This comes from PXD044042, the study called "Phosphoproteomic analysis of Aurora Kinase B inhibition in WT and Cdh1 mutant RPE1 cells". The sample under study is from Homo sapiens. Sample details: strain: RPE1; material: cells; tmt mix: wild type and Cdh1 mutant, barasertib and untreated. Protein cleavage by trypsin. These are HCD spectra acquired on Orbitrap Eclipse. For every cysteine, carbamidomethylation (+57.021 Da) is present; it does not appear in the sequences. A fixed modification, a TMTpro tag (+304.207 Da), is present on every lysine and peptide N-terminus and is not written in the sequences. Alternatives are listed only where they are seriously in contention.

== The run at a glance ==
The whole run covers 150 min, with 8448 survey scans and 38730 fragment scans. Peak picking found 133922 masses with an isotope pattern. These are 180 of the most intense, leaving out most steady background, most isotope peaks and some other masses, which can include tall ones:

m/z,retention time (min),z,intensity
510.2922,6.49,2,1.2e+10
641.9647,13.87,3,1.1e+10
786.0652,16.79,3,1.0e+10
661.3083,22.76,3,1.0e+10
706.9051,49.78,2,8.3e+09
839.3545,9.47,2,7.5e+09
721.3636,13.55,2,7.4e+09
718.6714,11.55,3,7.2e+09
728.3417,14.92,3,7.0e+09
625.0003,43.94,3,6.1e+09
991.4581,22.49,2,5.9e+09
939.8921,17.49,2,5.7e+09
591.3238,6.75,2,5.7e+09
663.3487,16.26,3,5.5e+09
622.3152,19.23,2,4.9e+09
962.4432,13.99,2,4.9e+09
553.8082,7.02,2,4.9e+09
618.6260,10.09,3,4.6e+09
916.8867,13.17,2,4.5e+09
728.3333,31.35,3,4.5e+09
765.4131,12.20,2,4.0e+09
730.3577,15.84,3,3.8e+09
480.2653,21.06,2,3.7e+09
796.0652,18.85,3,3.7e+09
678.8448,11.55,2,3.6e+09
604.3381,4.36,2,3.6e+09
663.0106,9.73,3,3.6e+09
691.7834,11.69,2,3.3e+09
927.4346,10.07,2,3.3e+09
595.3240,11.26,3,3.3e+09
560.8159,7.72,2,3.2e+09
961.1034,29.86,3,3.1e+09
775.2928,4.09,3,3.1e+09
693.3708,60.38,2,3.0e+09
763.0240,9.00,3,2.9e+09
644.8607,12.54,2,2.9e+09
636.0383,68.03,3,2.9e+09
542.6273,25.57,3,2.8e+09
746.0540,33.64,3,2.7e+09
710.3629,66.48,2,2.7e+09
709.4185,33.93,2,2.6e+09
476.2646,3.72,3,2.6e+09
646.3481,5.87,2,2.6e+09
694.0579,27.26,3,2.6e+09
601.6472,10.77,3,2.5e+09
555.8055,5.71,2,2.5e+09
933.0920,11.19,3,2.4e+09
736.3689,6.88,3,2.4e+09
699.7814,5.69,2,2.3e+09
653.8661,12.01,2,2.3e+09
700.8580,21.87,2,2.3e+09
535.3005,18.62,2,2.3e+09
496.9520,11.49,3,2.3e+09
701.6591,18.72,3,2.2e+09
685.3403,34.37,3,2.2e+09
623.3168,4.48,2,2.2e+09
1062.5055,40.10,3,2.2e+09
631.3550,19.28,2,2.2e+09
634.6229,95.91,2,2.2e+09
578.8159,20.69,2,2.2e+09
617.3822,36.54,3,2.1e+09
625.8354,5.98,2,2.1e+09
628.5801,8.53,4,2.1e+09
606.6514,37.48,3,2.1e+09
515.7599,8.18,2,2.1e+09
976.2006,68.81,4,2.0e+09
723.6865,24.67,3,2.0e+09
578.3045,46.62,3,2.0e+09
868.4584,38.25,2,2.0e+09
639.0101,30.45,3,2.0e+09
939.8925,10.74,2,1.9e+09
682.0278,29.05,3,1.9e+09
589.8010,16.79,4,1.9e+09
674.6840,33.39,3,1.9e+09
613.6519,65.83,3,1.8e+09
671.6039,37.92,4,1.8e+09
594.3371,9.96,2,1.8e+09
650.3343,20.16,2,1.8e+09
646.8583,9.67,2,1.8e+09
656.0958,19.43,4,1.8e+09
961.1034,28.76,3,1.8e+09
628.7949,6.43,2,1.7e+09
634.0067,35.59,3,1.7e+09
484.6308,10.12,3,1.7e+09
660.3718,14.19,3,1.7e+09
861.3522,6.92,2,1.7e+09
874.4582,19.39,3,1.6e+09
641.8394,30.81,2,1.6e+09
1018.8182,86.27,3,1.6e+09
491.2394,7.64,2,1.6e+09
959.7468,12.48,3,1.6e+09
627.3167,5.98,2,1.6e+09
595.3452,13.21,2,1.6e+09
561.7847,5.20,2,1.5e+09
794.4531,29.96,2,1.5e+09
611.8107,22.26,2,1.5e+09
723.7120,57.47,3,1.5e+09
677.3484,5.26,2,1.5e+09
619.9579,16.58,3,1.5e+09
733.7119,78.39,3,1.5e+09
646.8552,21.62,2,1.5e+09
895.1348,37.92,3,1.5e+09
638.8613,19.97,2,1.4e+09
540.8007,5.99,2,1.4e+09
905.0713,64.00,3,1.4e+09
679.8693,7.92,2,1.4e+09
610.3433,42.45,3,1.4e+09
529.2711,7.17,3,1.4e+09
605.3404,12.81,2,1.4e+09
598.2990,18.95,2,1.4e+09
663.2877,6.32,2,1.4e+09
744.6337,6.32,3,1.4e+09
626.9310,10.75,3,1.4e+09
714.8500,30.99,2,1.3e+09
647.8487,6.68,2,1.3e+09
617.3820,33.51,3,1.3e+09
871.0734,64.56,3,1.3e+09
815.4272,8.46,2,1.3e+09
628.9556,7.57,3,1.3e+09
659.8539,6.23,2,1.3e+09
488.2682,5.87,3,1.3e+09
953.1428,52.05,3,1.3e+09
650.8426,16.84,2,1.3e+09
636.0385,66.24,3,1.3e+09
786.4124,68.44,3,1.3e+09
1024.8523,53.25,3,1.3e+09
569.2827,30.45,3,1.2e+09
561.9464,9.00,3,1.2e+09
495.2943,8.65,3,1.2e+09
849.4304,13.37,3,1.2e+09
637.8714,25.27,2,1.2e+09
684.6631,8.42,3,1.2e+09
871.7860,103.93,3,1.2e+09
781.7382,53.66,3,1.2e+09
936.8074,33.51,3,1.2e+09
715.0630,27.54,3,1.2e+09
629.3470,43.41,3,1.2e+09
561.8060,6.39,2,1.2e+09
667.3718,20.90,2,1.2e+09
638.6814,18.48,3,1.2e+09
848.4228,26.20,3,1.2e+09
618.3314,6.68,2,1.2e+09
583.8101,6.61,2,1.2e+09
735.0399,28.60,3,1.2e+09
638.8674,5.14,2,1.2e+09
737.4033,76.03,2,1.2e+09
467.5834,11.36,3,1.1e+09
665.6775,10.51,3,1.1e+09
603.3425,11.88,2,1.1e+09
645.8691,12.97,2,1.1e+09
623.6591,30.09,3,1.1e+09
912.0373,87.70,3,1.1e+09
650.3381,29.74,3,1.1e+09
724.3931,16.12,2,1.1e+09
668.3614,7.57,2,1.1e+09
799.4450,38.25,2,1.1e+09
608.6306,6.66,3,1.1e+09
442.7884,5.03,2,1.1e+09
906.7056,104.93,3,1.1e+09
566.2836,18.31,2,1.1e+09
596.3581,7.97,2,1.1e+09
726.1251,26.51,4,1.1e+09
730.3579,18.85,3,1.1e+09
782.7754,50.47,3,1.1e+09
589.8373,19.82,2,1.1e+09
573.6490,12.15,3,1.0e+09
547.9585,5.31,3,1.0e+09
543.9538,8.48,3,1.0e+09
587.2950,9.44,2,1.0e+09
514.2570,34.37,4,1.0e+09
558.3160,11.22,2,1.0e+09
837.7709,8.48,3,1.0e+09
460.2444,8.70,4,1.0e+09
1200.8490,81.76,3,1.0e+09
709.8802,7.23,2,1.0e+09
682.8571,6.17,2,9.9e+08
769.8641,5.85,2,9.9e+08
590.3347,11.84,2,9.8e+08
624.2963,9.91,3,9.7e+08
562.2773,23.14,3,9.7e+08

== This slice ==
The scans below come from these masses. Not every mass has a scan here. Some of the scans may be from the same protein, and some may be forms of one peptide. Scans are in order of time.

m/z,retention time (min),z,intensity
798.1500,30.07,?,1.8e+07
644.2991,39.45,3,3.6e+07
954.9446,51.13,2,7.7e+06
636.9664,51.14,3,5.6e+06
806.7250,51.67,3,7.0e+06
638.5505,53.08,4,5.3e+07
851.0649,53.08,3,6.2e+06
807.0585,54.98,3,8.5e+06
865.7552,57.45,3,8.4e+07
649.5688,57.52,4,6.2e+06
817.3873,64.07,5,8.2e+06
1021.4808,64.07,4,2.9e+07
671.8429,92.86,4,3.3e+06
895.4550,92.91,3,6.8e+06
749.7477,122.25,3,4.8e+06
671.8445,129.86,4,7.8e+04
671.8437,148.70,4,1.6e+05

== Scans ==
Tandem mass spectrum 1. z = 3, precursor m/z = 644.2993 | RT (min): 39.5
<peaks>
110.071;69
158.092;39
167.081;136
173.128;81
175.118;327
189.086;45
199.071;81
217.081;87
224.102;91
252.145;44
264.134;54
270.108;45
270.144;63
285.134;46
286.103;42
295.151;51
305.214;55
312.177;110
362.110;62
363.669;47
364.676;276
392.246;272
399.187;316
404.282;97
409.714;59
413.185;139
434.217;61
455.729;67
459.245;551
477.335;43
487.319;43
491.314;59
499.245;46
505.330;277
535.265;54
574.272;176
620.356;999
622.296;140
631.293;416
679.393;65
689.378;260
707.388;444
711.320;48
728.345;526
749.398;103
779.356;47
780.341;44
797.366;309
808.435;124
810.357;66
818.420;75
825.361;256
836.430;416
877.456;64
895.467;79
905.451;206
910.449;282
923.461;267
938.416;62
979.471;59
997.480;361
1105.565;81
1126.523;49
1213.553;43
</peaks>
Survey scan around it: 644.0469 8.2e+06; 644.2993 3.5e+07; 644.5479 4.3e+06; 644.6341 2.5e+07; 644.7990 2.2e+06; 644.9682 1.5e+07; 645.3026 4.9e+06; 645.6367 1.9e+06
Match: SLDSESIS(ph)PGDFHR (confidence 99%)
From: Rho GTPase-activating protein 29 (ARHGAP29, Q52LW3)
Peak annotations: y1 at 175.118, y2 at 312.177, y3 at 459.245, y4 at 574.272, y5 at 631.293, y6 at 728.345, y6(2+) at 364.676, b1 at 392.246, b2 at 505.330, b3 at 620.356, b4 at 707.388, b5 at 836.430, b6 at 923.461, y1-17 at 158.092, y2-17 at 295.151, y6-17 at 711.320, y7-98 at 797.366, y7-98(2+) at 399.187, y8-98 at 910.449, y8-98(2+) at 455.729, y9-98 at 997.480, y9-98(2+) at 499.245, y10-98 at 1126.523, y11-98 at 1213.553, b2-18 at 487.319, b4-18 at 689.378, b5-18 at 818.420, b6-18 at 905.451, b8-98 at 1105.565, a2 at 477.335, a4 at 679.393, a5 at 808.435, a6 at 895.467, internal-SE-28 at 189.086, internal-SE-18 at 199.071, internal-SE at 217.081, internal-PGD at 270.108, internal-FH at 285.134, H immonium at 110.071, tag ion at 305.214

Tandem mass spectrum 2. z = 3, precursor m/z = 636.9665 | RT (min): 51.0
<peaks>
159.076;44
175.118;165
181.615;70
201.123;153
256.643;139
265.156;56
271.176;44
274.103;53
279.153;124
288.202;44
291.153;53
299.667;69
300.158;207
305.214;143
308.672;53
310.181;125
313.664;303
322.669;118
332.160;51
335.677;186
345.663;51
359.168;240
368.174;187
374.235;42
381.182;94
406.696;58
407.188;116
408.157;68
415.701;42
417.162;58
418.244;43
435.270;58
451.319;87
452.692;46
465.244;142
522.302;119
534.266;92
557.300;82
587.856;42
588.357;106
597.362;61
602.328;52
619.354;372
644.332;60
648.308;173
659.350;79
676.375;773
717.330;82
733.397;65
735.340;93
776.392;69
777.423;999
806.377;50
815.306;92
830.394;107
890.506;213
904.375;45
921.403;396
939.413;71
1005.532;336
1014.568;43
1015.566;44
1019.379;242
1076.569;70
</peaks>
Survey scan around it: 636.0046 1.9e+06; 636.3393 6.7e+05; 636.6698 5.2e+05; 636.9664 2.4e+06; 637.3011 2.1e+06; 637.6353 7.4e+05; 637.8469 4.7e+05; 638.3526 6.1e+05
Match: CS(ph)NSADITGPSFIR (confidence 95%)
From: Rho GTPase-activating protein 29 (ARHGAP29, Q52LW3)
Peak annotations: y1 at 175.118, y2 at 288.202, y3 at 435.270, y4 at 522.302, y5 at 619.354, y5(2+) at 310.181, y6 at 676.375, y7 at 777.423, y8 at 890.506, y9 at 1005.532, y10 at 1076.569, b1 at 465.244, b6 at 1019.379, y2-17 at 271.176, y3-17 at 418.244, y5-17 at 602.328, y6-17 at 659.350, b2-98 at 534.266, b3-98 at 648.308, b4-98 at 735.340, b4-18 at 815.306, b5-98 at 806.377, b6-98 at 921.403, internal-SA at 159.076, internal-SAD at 274.103, internal-PSF at 332.160, tag ion at 305.214

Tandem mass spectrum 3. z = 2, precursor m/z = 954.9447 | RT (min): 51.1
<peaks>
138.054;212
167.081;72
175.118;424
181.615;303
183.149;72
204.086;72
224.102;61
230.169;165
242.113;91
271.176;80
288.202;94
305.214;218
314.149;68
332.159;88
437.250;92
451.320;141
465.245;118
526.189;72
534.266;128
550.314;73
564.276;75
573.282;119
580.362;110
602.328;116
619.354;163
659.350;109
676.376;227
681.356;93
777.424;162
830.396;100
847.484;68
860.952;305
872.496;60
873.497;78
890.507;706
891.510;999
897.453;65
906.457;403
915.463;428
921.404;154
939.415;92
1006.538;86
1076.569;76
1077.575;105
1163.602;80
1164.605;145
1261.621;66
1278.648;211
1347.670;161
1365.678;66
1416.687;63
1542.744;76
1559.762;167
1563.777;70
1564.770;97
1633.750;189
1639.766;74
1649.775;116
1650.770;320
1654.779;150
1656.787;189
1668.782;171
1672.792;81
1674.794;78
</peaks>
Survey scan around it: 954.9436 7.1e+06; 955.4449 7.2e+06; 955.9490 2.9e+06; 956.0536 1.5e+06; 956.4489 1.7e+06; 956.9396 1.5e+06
Same neutral mass as scan 2, at another charge and at about the same time. The peaks in common include that scan's b1, y1, y2, y5, y6, y7, y8 and y10.
Match: CS(ph)NSADITGPSFIR (confidence 98%)
From: Rho GTPase-activating protein 29 (ARHGAP29, Q52LW3)
Peak annotations: y1 at 175.118, y2 at 288.202, y5 at 619.354, y6 at 676.376, y7 at 777.424, y8 at 890.507, y10 at 1076.569, y11 at 1163.602, b1 at 465.245, y2-17 at 271.176, y5-17 at 602.328, y6-17 at 659.350, y8-18 at 872.496, b2-98 at 534.266, b6-98 at 921.404, a1 at 437.250, internal-GPS-18 at 224.102, internal-GPS at 242.113, internal-PSF-18 at 314.149, internal-PSF at 332.159, tag ion at 305.214

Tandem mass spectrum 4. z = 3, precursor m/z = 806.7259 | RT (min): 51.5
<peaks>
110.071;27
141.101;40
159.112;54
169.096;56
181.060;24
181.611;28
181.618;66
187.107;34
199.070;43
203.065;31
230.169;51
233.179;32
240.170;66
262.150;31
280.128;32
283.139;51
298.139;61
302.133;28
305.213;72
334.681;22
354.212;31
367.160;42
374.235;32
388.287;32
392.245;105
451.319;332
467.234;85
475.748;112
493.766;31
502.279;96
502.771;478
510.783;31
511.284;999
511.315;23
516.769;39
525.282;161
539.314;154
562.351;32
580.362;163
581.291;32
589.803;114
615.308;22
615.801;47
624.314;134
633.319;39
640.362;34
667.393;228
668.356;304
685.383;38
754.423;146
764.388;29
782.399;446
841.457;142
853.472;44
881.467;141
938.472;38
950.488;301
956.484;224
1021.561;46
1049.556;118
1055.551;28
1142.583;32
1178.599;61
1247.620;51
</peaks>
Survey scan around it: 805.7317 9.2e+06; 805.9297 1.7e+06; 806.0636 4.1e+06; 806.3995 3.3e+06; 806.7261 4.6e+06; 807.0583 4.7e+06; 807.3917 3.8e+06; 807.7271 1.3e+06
Match: SFENVS(ph)VESVDSSSEK (confidence 99%)
From: Rho GTPase-activating protein 29 (ARHGAP29, Q52LW3)
Peak annotations: y1 at 451.319, y2 at 580.362, y3 at 667.393, y4 at 754.423, y5 at 841.457, y6 at 956.484, y7 at 1055.551, y8 at 1142.583, b1 at 392.245, b2 at 539.314, b3 at 668.356, b4 at 782.399, b5 at 881.467, y2-18 at 562.351, y6-18 at 938.472, b4-18 at 764.388, b6-98 at 950.488, b7-98 at 1049.556, b8-98 at 1178.599, a2 at 511.315, a3 at 640.362, a5 at 853.472, internal-SV-28 at 159.112, internal-SV-18 at 169.096, internal-SV at 187.107, internal-DS at 203.065, internal-SVD at 302.133, tag ion at 305.213

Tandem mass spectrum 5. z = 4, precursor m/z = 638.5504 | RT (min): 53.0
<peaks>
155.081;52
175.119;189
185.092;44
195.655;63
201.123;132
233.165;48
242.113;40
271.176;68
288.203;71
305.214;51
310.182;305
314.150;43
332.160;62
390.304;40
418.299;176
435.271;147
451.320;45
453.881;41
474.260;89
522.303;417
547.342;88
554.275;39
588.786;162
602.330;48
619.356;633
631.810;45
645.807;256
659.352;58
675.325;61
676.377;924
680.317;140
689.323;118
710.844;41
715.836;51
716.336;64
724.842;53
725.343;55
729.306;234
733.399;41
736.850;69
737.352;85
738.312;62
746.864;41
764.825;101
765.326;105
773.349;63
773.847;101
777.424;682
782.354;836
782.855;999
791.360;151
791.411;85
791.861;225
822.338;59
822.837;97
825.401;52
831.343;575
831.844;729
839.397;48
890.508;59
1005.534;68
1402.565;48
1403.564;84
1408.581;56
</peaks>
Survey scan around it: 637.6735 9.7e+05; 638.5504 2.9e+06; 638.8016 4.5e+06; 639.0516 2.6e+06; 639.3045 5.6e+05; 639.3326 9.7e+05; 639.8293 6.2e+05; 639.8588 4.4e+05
Against scan 2, the neutral mass is about 642.29 Da heavier. Recurring here: that scan's y2, y3, y4, y5, y5(2+), y7, y8 and y9.
Match: IEEDRCS(ph)NSADITGPSFIR (confidence 99%)
From: Rho GTPase-activating protein 29 (ARHGAP29, Q52LW3)
Peak annotations: y1 at 175.119, y2 at 288.203, y3 at 435.271, y4 at 522.303, y5 at 619.356, y5(2+) at 310.182, y7 at 777.424, y8 at 890.508, y9 at 1005.534, b1 at 418.299, b2 at 547.342, b3 at 676.377, b4 at 791.411, b5(2+) at 474.260, b6(2+) at 554.275, b9(2+) at 738.312, b11(2+) at 831.343, y2-17 at 271.176, y5-17 at 602.330, y6-17 at 659.352, b7-98(2+) at 588.786, b8-98(2+) at 645.807, b9-98(2+) at 689.323, b9-18(2+) at 729.306, b10-98(2+) at 724.842, b10-18(2+) at 764.825, b11-98(2+) at 782.354, b11-18(2+) at 822.338, b11-17(2+) at 822.837, a1 at 390.304, internal-GP at 155.081, internal-PS at 185.092, internal-GPS at 242.113, internal-PSF-18 at 314.150, internal-PSF at 332.160, tag ion at 305.214, b10-98(2+) 13C at 725.343, b10-18(2+) 13C at 765.326, b11-98(2+) 13C at 782.855, b11(2+) 13C at 831.844

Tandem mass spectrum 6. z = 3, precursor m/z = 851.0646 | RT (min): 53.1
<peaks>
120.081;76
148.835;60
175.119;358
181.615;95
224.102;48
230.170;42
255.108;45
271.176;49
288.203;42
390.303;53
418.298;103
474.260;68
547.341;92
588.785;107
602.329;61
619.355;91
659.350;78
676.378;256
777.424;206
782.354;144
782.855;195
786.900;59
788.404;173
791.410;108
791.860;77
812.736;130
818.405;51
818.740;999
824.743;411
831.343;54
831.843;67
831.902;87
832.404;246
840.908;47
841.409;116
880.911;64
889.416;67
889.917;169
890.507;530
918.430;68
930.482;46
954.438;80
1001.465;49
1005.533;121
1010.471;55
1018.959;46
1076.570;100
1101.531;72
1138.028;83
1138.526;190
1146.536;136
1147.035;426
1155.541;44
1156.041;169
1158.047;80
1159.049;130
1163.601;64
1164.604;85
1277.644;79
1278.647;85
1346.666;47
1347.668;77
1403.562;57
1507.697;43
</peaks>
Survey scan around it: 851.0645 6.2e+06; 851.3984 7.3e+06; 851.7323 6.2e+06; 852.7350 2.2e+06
The same neutral mass as scan 5, at another charge and at about the same time. The peaks in common include that scan's b5(2+), b11(2+), y1, y2, y5, y7, y8 and y9.
Match: IEEDRCS(ph)NSADITGPSFIR (confidence 99%)
From: Rho GTPase-activating protein 29 (ARHGAP29, Q52LW3)
Peak annotations: y1 at 175.119, y2 at 288.203, y5 at 619.355, y7 at 777.424, y8 at 890.507, y9 at 1005.533, y10 at 1076.570, y11 at 1163.601, y12 at 1277.644, b1 at 418.298, b2 at 547.341, b3 at 676.378, b4 at 791.410, b5(2+) at 474.260, b11(2+) at 831.343, y2-17 at 271.176, y5-17 at 602.329, y6-17 at 659.350, y13-98 at 1346.666, y15-98(2+) at 831.902, b5-17 at 930.482, b7-98(2+) at 588.785, b11-98(2+) at 782.354, b13-98(2+) at 889.416, a1 at 390.303, precursor-98(3+) at 818.405, F immonium at 120.081, b11-98(2+) 13C at 782.855, b11(2+) 13C at 831.843, y11 13C at 1164.604, y12 13C at 1278.647, y13-98 13C at 1347.668

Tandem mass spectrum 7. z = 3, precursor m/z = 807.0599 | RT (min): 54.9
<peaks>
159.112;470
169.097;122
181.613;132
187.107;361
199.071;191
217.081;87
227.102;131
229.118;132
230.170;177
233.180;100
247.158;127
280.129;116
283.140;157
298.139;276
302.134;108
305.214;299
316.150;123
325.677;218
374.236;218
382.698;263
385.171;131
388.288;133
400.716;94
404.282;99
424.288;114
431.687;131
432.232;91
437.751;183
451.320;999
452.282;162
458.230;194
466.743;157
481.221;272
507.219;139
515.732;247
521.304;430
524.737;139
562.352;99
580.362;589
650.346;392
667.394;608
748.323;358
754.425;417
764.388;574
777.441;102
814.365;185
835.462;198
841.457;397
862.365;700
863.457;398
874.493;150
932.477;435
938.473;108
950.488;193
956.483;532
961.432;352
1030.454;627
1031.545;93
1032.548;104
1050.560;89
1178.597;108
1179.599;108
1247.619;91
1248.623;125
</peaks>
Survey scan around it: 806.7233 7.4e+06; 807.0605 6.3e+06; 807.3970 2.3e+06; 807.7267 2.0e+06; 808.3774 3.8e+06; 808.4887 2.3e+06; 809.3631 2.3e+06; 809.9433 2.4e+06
Match: S(ph)FENVSVESVDSSSEK via the M+1 peak (confidence 99%)
From: Rho GTPase-activating protein 29 (ARHGAP29, Q52LW3)
Peak annotations: y1 at 451.320, y2 at 580.362, y3 at 667.394, y4 at 754.425, y5 at 841.457, y6 at 956.483, b3 at 748.323, b4 at 862.365, b5 at 961.432, y2-18 at 562.352, y6-18 at 938.473, b2-98 at 521.304, b3-98 at 650.346, b4-98 at 764.388, b5-98 at 863.457, b6-98 at 950.488, b6-18 at 1030.454, b8-98 at 1178.597, internal-VS-28 at 159.112, internal-VS-18 at 169.097, internal-VS at 187.107, internal-ES-18 at 199.071, internal-ES at 217.081, internal-VE at 229.118, internal-SVE-18 at 298.139, internal-SVD at 302.134, internal-SVE at 316.150, tag ion at 305.214, b8-98 13C at 1179.599

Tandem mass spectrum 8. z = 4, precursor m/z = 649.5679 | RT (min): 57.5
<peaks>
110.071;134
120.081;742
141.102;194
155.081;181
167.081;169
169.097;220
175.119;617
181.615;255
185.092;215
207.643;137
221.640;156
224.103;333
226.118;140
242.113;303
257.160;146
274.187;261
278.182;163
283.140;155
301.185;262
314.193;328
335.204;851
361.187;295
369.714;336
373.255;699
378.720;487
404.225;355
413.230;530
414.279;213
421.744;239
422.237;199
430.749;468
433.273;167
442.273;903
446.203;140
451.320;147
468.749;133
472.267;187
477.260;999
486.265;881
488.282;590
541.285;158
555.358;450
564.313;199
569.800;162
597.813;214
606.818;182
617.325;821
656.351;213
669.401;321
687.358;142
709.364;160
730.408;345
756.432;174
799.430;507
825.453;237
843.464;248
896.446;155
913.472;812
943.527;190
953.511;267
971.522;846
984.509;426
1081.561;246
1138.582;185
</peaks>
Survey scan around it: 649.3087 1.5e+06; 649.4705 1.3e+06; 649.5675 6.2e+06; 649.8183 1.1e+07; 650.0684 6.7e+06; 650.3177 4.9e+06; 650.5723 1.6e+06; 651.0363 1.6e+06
Match: HLNSSQPSGFGPANS(ph)LEDVVR (confidence 99%)
From: Rho GTPase-activating protein 29 (ARHGAP29, Q52LW3)
Peak annotations: y1 at 175.119, y2 at 274.187, y3 at 373.255, y4 at 488.282, y5 at 617.325, y6 at 730.408, b1 at 442.273, b1(2+) at 221.640, b2 at 555.358, b2(2+) at 278.182, b3 at 669.401, b3(2+) at 335.204, b4 at 756.432, b4(2+) at 378.720, b5 at 843.464, b5(2+) at 422.237, b6 at 971.522, b6(2+) at 486.265, b9(2+) at 606.818, y2-17 at 257.160, y7-98 at 799.430, y8-98 at 913.472, y9-98 at 984.509, y10-98 at 1081.561, y10-98(2+) at 541.285, b4-18(2+) at 369.714, b5-18 at 825.453, b5-18(2+) at 413.230, b6-18 at 953.511, b6-18(2+) at 477.260, b8-17 at 1138.582, b9-18(2+) at 597.813, a1 at 414.279, a6 at 943.527, internal-PA-28 at 141.102, internal-GP at 155.081, internal-PS-18 at 167.081, internal-PA at 169.097, internal-PS at 185.092, internal-PSG-18 at 224.103, internal-QP at 226.118, internal-PSG at 242.113, internal-PAN at 283.140, internal-PSGFG at 446.203, H immonium at 110.071, F immonium at 120.081

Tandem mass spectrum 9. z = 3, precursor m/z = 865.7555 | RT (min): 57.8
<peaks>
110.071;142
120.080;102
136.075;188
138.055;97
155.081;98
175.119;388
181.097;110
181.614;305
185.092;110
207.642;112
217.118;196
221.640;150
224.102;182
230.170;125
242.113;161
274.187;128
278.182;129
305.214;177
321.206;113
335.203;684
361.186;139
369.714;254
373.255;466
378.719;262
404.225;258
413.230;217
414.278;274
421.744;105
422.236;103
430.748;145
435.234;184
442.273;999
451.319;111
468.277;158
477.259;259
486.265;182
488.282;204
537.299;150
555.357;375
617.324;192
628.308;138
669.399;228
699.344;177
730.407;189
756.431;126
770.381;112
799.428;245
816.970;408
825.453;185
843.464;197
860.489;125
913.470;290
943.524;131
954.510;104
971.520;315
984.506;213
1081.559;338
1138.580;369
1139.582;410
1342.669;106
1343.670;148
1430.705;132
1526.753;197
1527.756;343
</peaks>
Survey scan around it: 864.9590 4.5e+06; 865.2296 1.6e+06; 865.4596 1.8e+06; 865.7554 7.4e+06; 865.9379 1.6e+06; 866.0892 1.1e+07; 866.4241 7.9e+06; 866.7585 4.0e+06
The same neutral mass as scan 8, at another charge and at about the same time. Shared peaks include that scan's b6, b6(2+), y1, y2, y3, y4, y5 and y6.
Match: HLNSSQPSGFGPANS(ph)LEDVVR (confidence 99%)
From: Rho GTPase-activating protein 29 (ARHGAP29, Q52LW3)
Peak annotations: y1 at 175.119, y2 at 274.187, y3 at 373.255, y4 at 488.282, y5 at 617.324, y6 at 730.407, b1 at 442.273, b1(2+) at 221.640, b2 at 555.357, b2(2+) at 278.182, b3 at 669.399, b3(2+) at 335.203, b4 at 756.431, b4(2+) at 378.719, b5 at 843.464, b5(2+) at 422.236, b6 at 971.520, b6(2+) at 486.265, y7-98 at 799.428, y8-98 at 913.470, y9-98 at 984.506, y10-98 at 1081.559, y15-98 at 1526.753, b4-18(2+) at 369.714, b5-18 at 825.453, b5-18(2+) at 413.230, b6-18(2+) at 477.259, b8-17 at 1138.580, b10-17 at 1342.669, a1 at 414.278, a6 at 943.524, internal-GP at 155.081, internal-PS at 185.092, internal-PSG-18 at 224.102, internal-PSG at 242.113, H immonium at 110.071, F immonium at 120.080, tag ion at 305.214, b8-17 13C at 1139.582, b10-17 13C at 1343.670, y15-98 13C at 1527.756

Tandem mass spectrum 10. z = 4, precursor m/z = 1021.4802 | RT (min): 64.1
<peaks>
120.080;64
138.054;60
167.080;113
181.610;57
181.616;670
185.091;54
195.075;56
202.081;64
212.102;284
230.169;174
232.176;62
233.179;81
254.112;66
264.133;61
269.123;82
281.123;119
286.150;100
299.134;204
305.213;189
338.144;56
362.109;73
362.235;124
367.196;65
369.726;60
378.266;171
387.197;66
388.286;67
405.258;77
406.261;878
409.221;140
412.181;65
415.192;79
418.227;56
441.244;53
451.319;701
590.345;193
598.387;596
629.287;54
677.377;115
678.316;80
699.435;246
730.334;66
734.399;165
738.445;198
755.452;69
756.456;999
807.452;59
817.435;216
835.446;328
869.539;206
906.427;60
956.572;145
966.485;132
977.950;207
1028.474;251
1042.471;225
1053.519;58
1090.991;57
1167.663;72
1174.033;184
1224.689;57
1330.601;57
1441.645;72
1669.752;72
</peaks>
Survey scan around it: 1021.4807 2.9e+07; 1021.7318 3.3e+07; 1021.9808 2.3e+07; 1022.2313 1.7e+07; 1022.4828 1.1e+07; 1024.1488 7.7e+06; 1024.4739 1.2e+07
Match: TPSSGTMSSADDLDEREPPS(ph)PSETGPNSLGTFK (confidence 95%)
From: Rho GTPase-activating protein 29 (ARHGAP29, Q52LW3)
Peak annotations: y1 at 451.319, y2 at 598.387, y3 at 699.435, y4 at 756.456, y5 at 869.539, y6 at 956.572, y8 at 1167.663, y9 at 1224.689, b1 at 406.261, b3 at 590.345, b4 at 677.377, b5 at 734.399, b6 at 835.446, b7 at 966.485, b8 at 1053.519, b12 at 1441.645, b14 at 1669.752, b16(2+) at 977.950, b17(2+) at 1042.471, b18(2+) at 1090.991, y4-18 at 738.445, y4-18(2+) at 369.726, b6-18 at 817.435, b20-98(2+) at 1174.033, b23-98(2+) at 1330.601, a1 at 378.266, a6 at 807.452, internal-PS-18 at 167.080, internal-PS at 185.091, internal-NS at 202.081, internal-PN at 212.102, internal-GPN at 269.123, internal-PNS-18 at 281.123, internal-ER at 286.150, internal-PNS at 299.134, internal-PPS(ph) at 362.109, internal-ERE at 415.192, F immonium at 120.080, tag ion at 305.213

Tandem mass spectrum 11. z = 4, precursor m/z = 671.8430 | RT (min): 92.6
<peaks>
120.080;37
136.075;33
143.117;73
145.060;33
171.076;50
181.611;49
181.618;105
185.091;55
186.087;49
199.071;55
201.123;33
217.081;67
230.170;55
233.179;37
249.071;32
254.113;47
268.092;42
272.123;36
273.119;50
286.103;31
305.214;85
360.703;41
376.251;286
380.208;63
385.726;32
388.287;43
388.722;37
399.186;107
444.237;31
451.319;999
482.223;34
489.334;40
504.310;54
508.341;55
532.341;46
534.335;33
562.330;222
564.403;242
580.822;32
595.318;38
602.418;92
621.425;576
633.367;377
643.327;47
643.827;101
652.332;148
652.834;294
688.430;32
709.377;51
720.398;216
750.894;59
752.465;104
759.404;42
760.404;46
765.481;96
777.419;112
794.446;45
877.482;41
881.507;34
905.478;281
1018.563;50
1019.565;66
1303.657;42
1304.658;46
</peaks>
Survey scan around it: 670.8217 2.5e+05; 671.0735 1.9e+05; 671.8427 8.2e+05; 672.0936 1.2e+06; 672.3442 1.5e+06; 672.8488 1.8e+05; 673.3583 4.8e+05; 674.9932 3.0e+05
Match: AWASGQLS(ph)TDITTSEMGLK (confidence 50%); else AWASGQLST(ph)DITTSEMGLK (confidence 35%); else AWASGQLSTDITTS(ph)EMGLK (confidence 5%)
From: Rho GTPase-activating protein 29 (ARHGAP29, Q52LW3)
Peak annotations, assuming the first: y1 at 451.319, y2 at 564.403, y3 at 621.425, y4 at 752.465, y5 at 881.507, b1 at 376.251, b2 at 562.330, b3 at 633.367, b4 at 720.398, b5 at 777.419, b6 at 905.478, b7 at 1018.563, b5-18 at 759.404, b10-98 at 1303.657, a2 at 534.335, a6 at 877.482, internal-SG at 145.060, internal-GQ at 186.087, internal-TD-18 at 199.071, internal-TD at 217.081, internal-SGQ at 273.119, tag ion at 305.214, b10-98 13C at 1304.658

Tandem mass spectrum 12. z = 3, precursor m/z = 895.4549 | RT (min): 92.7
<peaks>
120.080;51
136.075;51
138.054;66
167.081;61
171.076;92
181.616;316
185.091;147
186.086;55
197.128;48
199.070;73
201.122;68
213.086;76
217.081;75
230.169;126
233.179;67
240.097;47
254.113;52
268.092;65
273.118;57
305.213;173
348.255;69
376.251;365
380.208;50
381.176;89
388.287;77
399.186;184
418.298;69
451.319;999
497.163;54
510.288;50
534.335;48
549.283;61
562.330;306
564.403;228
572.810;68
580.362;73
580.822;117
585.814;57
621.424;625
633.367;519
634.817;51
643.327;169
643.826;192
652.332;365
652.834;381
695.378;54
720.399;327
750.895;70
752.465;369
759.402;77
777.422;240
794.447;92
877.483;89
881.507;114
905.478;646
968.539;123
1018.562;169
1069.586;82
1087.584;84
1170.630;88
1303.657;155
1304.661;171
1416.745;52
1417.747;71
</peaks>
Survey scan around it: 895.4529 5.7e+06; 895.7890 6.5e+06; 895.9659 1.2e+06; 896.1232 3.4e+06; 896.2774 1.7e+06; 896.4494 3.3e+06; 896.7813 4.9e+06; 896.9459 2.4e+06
Match: AWASGQLS(ph)TDITTSEMGLK (confidence 70%); else AWASGQLST(ph)DITTSEMGLK (confidence 25%)
From: Rho GTPase-activating protein 29 (ARHGAP29, Q52LW3)
Peak annotations, assuming the first: y1 at 451.319, y2 at 564.403, y3 at 621.424, y4 at 752.465, y5 at 881.507, y6 at 968.539, y7 at 1069.586, y8 at 1170.630, y8(2+) at 585.814, b1 at 376.251, b2 at 562.330, b3 at 633.367, b4 at 720.399, b5 at 777.422, b6 at 905.478, b7 at 1018.562, b5-18 at 759.402, b8-98 at 1087.584, b10-98 at 1303.657, b11-98 at 1416.745, a1 at 348.255, a2 at 534.335, a6 at 877.483, internal-GQ at 186.086, internal-TD-18 at 199.070, internal-TD at 217.081, internal-SGQ at 273.118, internal-LS(ph)TD at 497.163, tag ion at 305.213, b10-98 13C at 1304.661, b11-98 13C at 1417.747

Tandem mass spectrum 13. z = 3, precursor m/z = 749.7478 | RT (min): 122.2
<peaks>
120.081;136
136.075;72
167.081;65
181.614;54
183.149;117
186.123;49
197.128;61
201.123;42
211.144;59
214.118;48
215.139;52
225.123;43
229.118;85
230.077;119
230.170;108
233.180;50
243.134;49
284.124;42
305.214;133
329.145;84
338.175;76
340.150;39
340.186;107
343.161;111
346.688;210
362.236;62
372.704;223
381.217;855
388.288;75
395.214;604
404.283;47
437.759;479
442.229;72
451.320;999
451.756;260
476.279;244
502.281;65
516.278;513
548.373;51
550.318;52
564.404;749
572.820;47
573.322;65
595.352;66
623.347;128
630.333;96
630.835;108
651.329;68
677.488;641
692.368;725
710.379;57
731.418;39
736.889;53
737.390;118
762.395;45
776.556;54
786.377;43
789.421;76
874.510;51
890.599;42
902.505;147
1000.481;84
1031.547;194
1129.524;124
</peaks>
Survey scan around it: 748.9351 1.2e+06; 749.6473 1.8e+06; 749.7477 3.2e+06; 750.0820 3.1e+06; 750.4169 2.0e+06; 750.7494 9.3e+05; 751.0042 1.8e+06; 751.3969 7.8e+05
Match: GNFS(ph)PLELDNVLLK (confidence 99%)
From: Rho GTPase-activating protein 29 (ARHGAP29, Q52LW3)
Peak annotations: y1 at 451.320, y2 at 564.404, y3 at 677.488, y4 at 776.556, y5 at 890.599, b1 at 362.236, b2 at 476.279, b3 at 623.347, b6 at 1000.481, b7 at 1129.524, b4-98 at 692.368, b5-98 at 789.421, b6-98 at 902.505, b7-98 at 1031.547, a3 at 595.352, internal-PL-28 at 183.149, internal-NV-28 at 186.123, internal-LD-28 at 201.123, internal-PL at 211.144, internal-NV at 214.118, internal-LE-28 at 215.139, internal-LE-18 at 225.123, internal-LD at 229.118, internal-DN at 230.077, internal-LE at 243.134, internal-DNV at 329.145, internal-PLE at 340.186, internal-LDN at 343.161, internal-LDNV at 442.229, F immonium at 120.081, tag ion at 305.214

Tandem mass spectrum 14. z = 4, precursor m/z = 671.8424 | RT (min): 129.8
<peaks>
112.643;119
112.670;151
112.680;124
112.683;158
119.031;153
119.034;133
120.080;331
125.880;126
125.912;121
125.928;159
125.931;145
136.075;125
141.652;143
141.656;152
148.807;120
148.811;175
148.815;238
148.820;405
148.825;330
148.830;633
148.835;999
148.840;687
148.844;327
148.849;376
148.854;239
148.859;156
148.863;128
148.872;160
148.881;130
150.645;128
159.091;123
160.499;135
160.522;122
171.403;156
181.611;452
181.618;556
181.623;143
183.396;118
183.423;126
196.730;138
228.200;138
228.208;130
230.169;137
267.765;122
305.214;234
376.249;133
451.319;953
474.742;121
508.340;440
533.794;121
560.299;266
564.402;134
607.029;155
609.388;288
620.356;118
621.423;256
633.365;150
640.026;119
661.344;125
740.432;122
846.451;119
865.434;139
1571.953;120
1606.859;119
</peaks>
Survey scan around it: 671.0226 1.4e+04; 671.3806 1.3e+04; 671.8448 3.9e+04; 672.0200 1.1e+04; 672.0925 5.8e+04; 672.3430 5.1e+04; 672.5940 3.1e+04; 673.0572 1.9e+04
Match: AWAS(ph)GQLSTDITTSEMGLK (confidence 55%); else AWASGQLS(ph)TDITTSEMGLK (confidence 10%); else AWASGQLSTDITTS(ph)EMGLK (confidence 10%); else AWASGQLSTDIT(ph)TSEMGLK (confidence 5%)
From: Rho GTPase-activating protein 29 (ARHGAP29, Q52LW3), if the peptide is right
Peak annotations, assuming the first: y1 at 451.319, y2 at 564.402, y3 at 621.423, b1 at 376.249, b3 at 633.365, W immonium at 159.091, tag ion at 305.214

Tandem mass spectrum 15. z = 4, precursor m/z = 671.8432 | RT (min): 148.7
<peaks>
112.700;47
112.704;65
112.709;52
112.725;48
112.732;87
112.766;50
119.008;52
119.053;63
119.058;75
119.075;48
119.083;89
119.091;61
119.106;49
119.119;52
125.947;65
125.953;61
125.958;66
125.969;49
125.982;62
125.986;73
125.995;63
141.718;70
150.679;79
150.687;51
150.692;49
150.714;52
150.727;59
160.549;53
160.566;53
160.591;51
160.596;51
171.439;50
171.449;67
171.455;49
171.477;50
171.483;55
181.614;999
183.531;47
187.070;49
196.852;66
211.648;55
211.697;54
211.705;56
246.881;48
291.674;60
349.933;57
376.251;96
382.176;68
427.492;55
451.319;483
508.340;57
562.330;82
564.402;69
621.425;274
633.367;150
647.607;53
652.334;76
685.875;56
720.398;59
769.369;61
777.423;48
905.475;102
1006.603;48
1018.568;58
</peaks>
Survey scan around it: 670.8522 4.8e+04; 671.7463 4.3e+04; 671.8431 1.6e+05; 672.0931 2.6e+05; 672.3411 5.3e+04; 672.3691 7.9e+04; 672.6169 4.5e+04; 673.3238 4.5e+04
Match: AWASGQLS(ph)TDITTSEMGLK (confidence 50%); else AWASGQLST(ph)DITTSEMGLK (confidence 30%); else AWASGQLSTDITTS(ph)EMGLK (confidence 10%); else AWASGQLSTDIT(ph)TSEMGLK (confidence 5%)
From: Rho GTPase-activating protein 29 (ARHGAP29, Q52LW3)
Peak annotations, assuming the first: y1 at 451.319, y2 at 564.402, y3 at 621.425, b1 at 376.251, b2 at 562.330, b3 at 633.367, b4 at 720.398, b5 at 777.423, b6 at 905.475, b7 at 1018.568

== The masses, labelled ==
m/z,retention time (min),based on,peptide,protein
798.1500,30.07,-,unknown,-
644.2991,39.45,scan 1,SLDSESIS(ph)PGDFHR,ARHGAP29
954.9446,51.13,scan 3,CS(ph)NSADITGPSFIR,ARHGAP29
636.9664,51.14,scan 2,CS(ph)NSADITGPSFIR,ARHGAP29
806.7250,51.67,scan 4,SFENVS(ph)VESVDSSSEK,ARHGAP29
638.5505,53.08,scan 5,IEEDRCS(ph)NSADITGPSFIR,ARHGAP29
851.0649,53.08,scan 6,IEEDRCS(ph)NSADITGPSFIR,ARHGAP29
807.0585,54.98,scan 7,S(ph)FENVSVESVDSSSEK via the M+1 peak,ARHGAP29
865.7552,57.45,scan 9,HLNSSQPSGFGPANS(ph)LEDVVR,ARHGAP29
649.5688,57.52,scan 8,HLNSSQPSGFGPANS(ph)LEDVVR,ARHGAP29
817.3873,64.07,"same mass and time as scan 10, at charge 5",TPSSGTMSSADDLDEREPPS(ph)PSETGPNSLGTFK,ARHGAP29
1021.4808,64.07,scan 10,TPSSGTMSSADDLDEREPPS(ph)PSETGPNSLGTFK,ARHGAP29
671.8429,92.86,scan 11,AWASGQLS(ph)TDITTSEMGLK (site uncertain),ARHGAP29
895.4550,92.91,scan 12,AWASGQLS(ph)TDITTSEMGLK (site uncertain),ARHGAP29
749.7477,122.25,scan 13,GNFS(ph)PLELDNVLLK,ARHGAP29
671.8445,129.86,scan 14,AWAS(ph)GQLSTDITTSEMGLK (uncertain),"ARHGAP29, if the peptide is right"
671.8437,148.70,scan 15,AWASGQLS(ph)TDITTSEMGLK (site uncertain),ARHGAP29

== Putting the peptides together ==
- Scans 1, 2, 3, 4, 5, 6, 7, 8, 9, 10, 11, 12, 13 and 15: 8 peptides of Rho GTPase-activating protein 29 (ARHGAP29, Q52LW3). These scans cover residues 14-32, 171-200, 485-505, 513-531, 552-565 and 570-602 of its 1261 residues. Scan 14 may belong here too.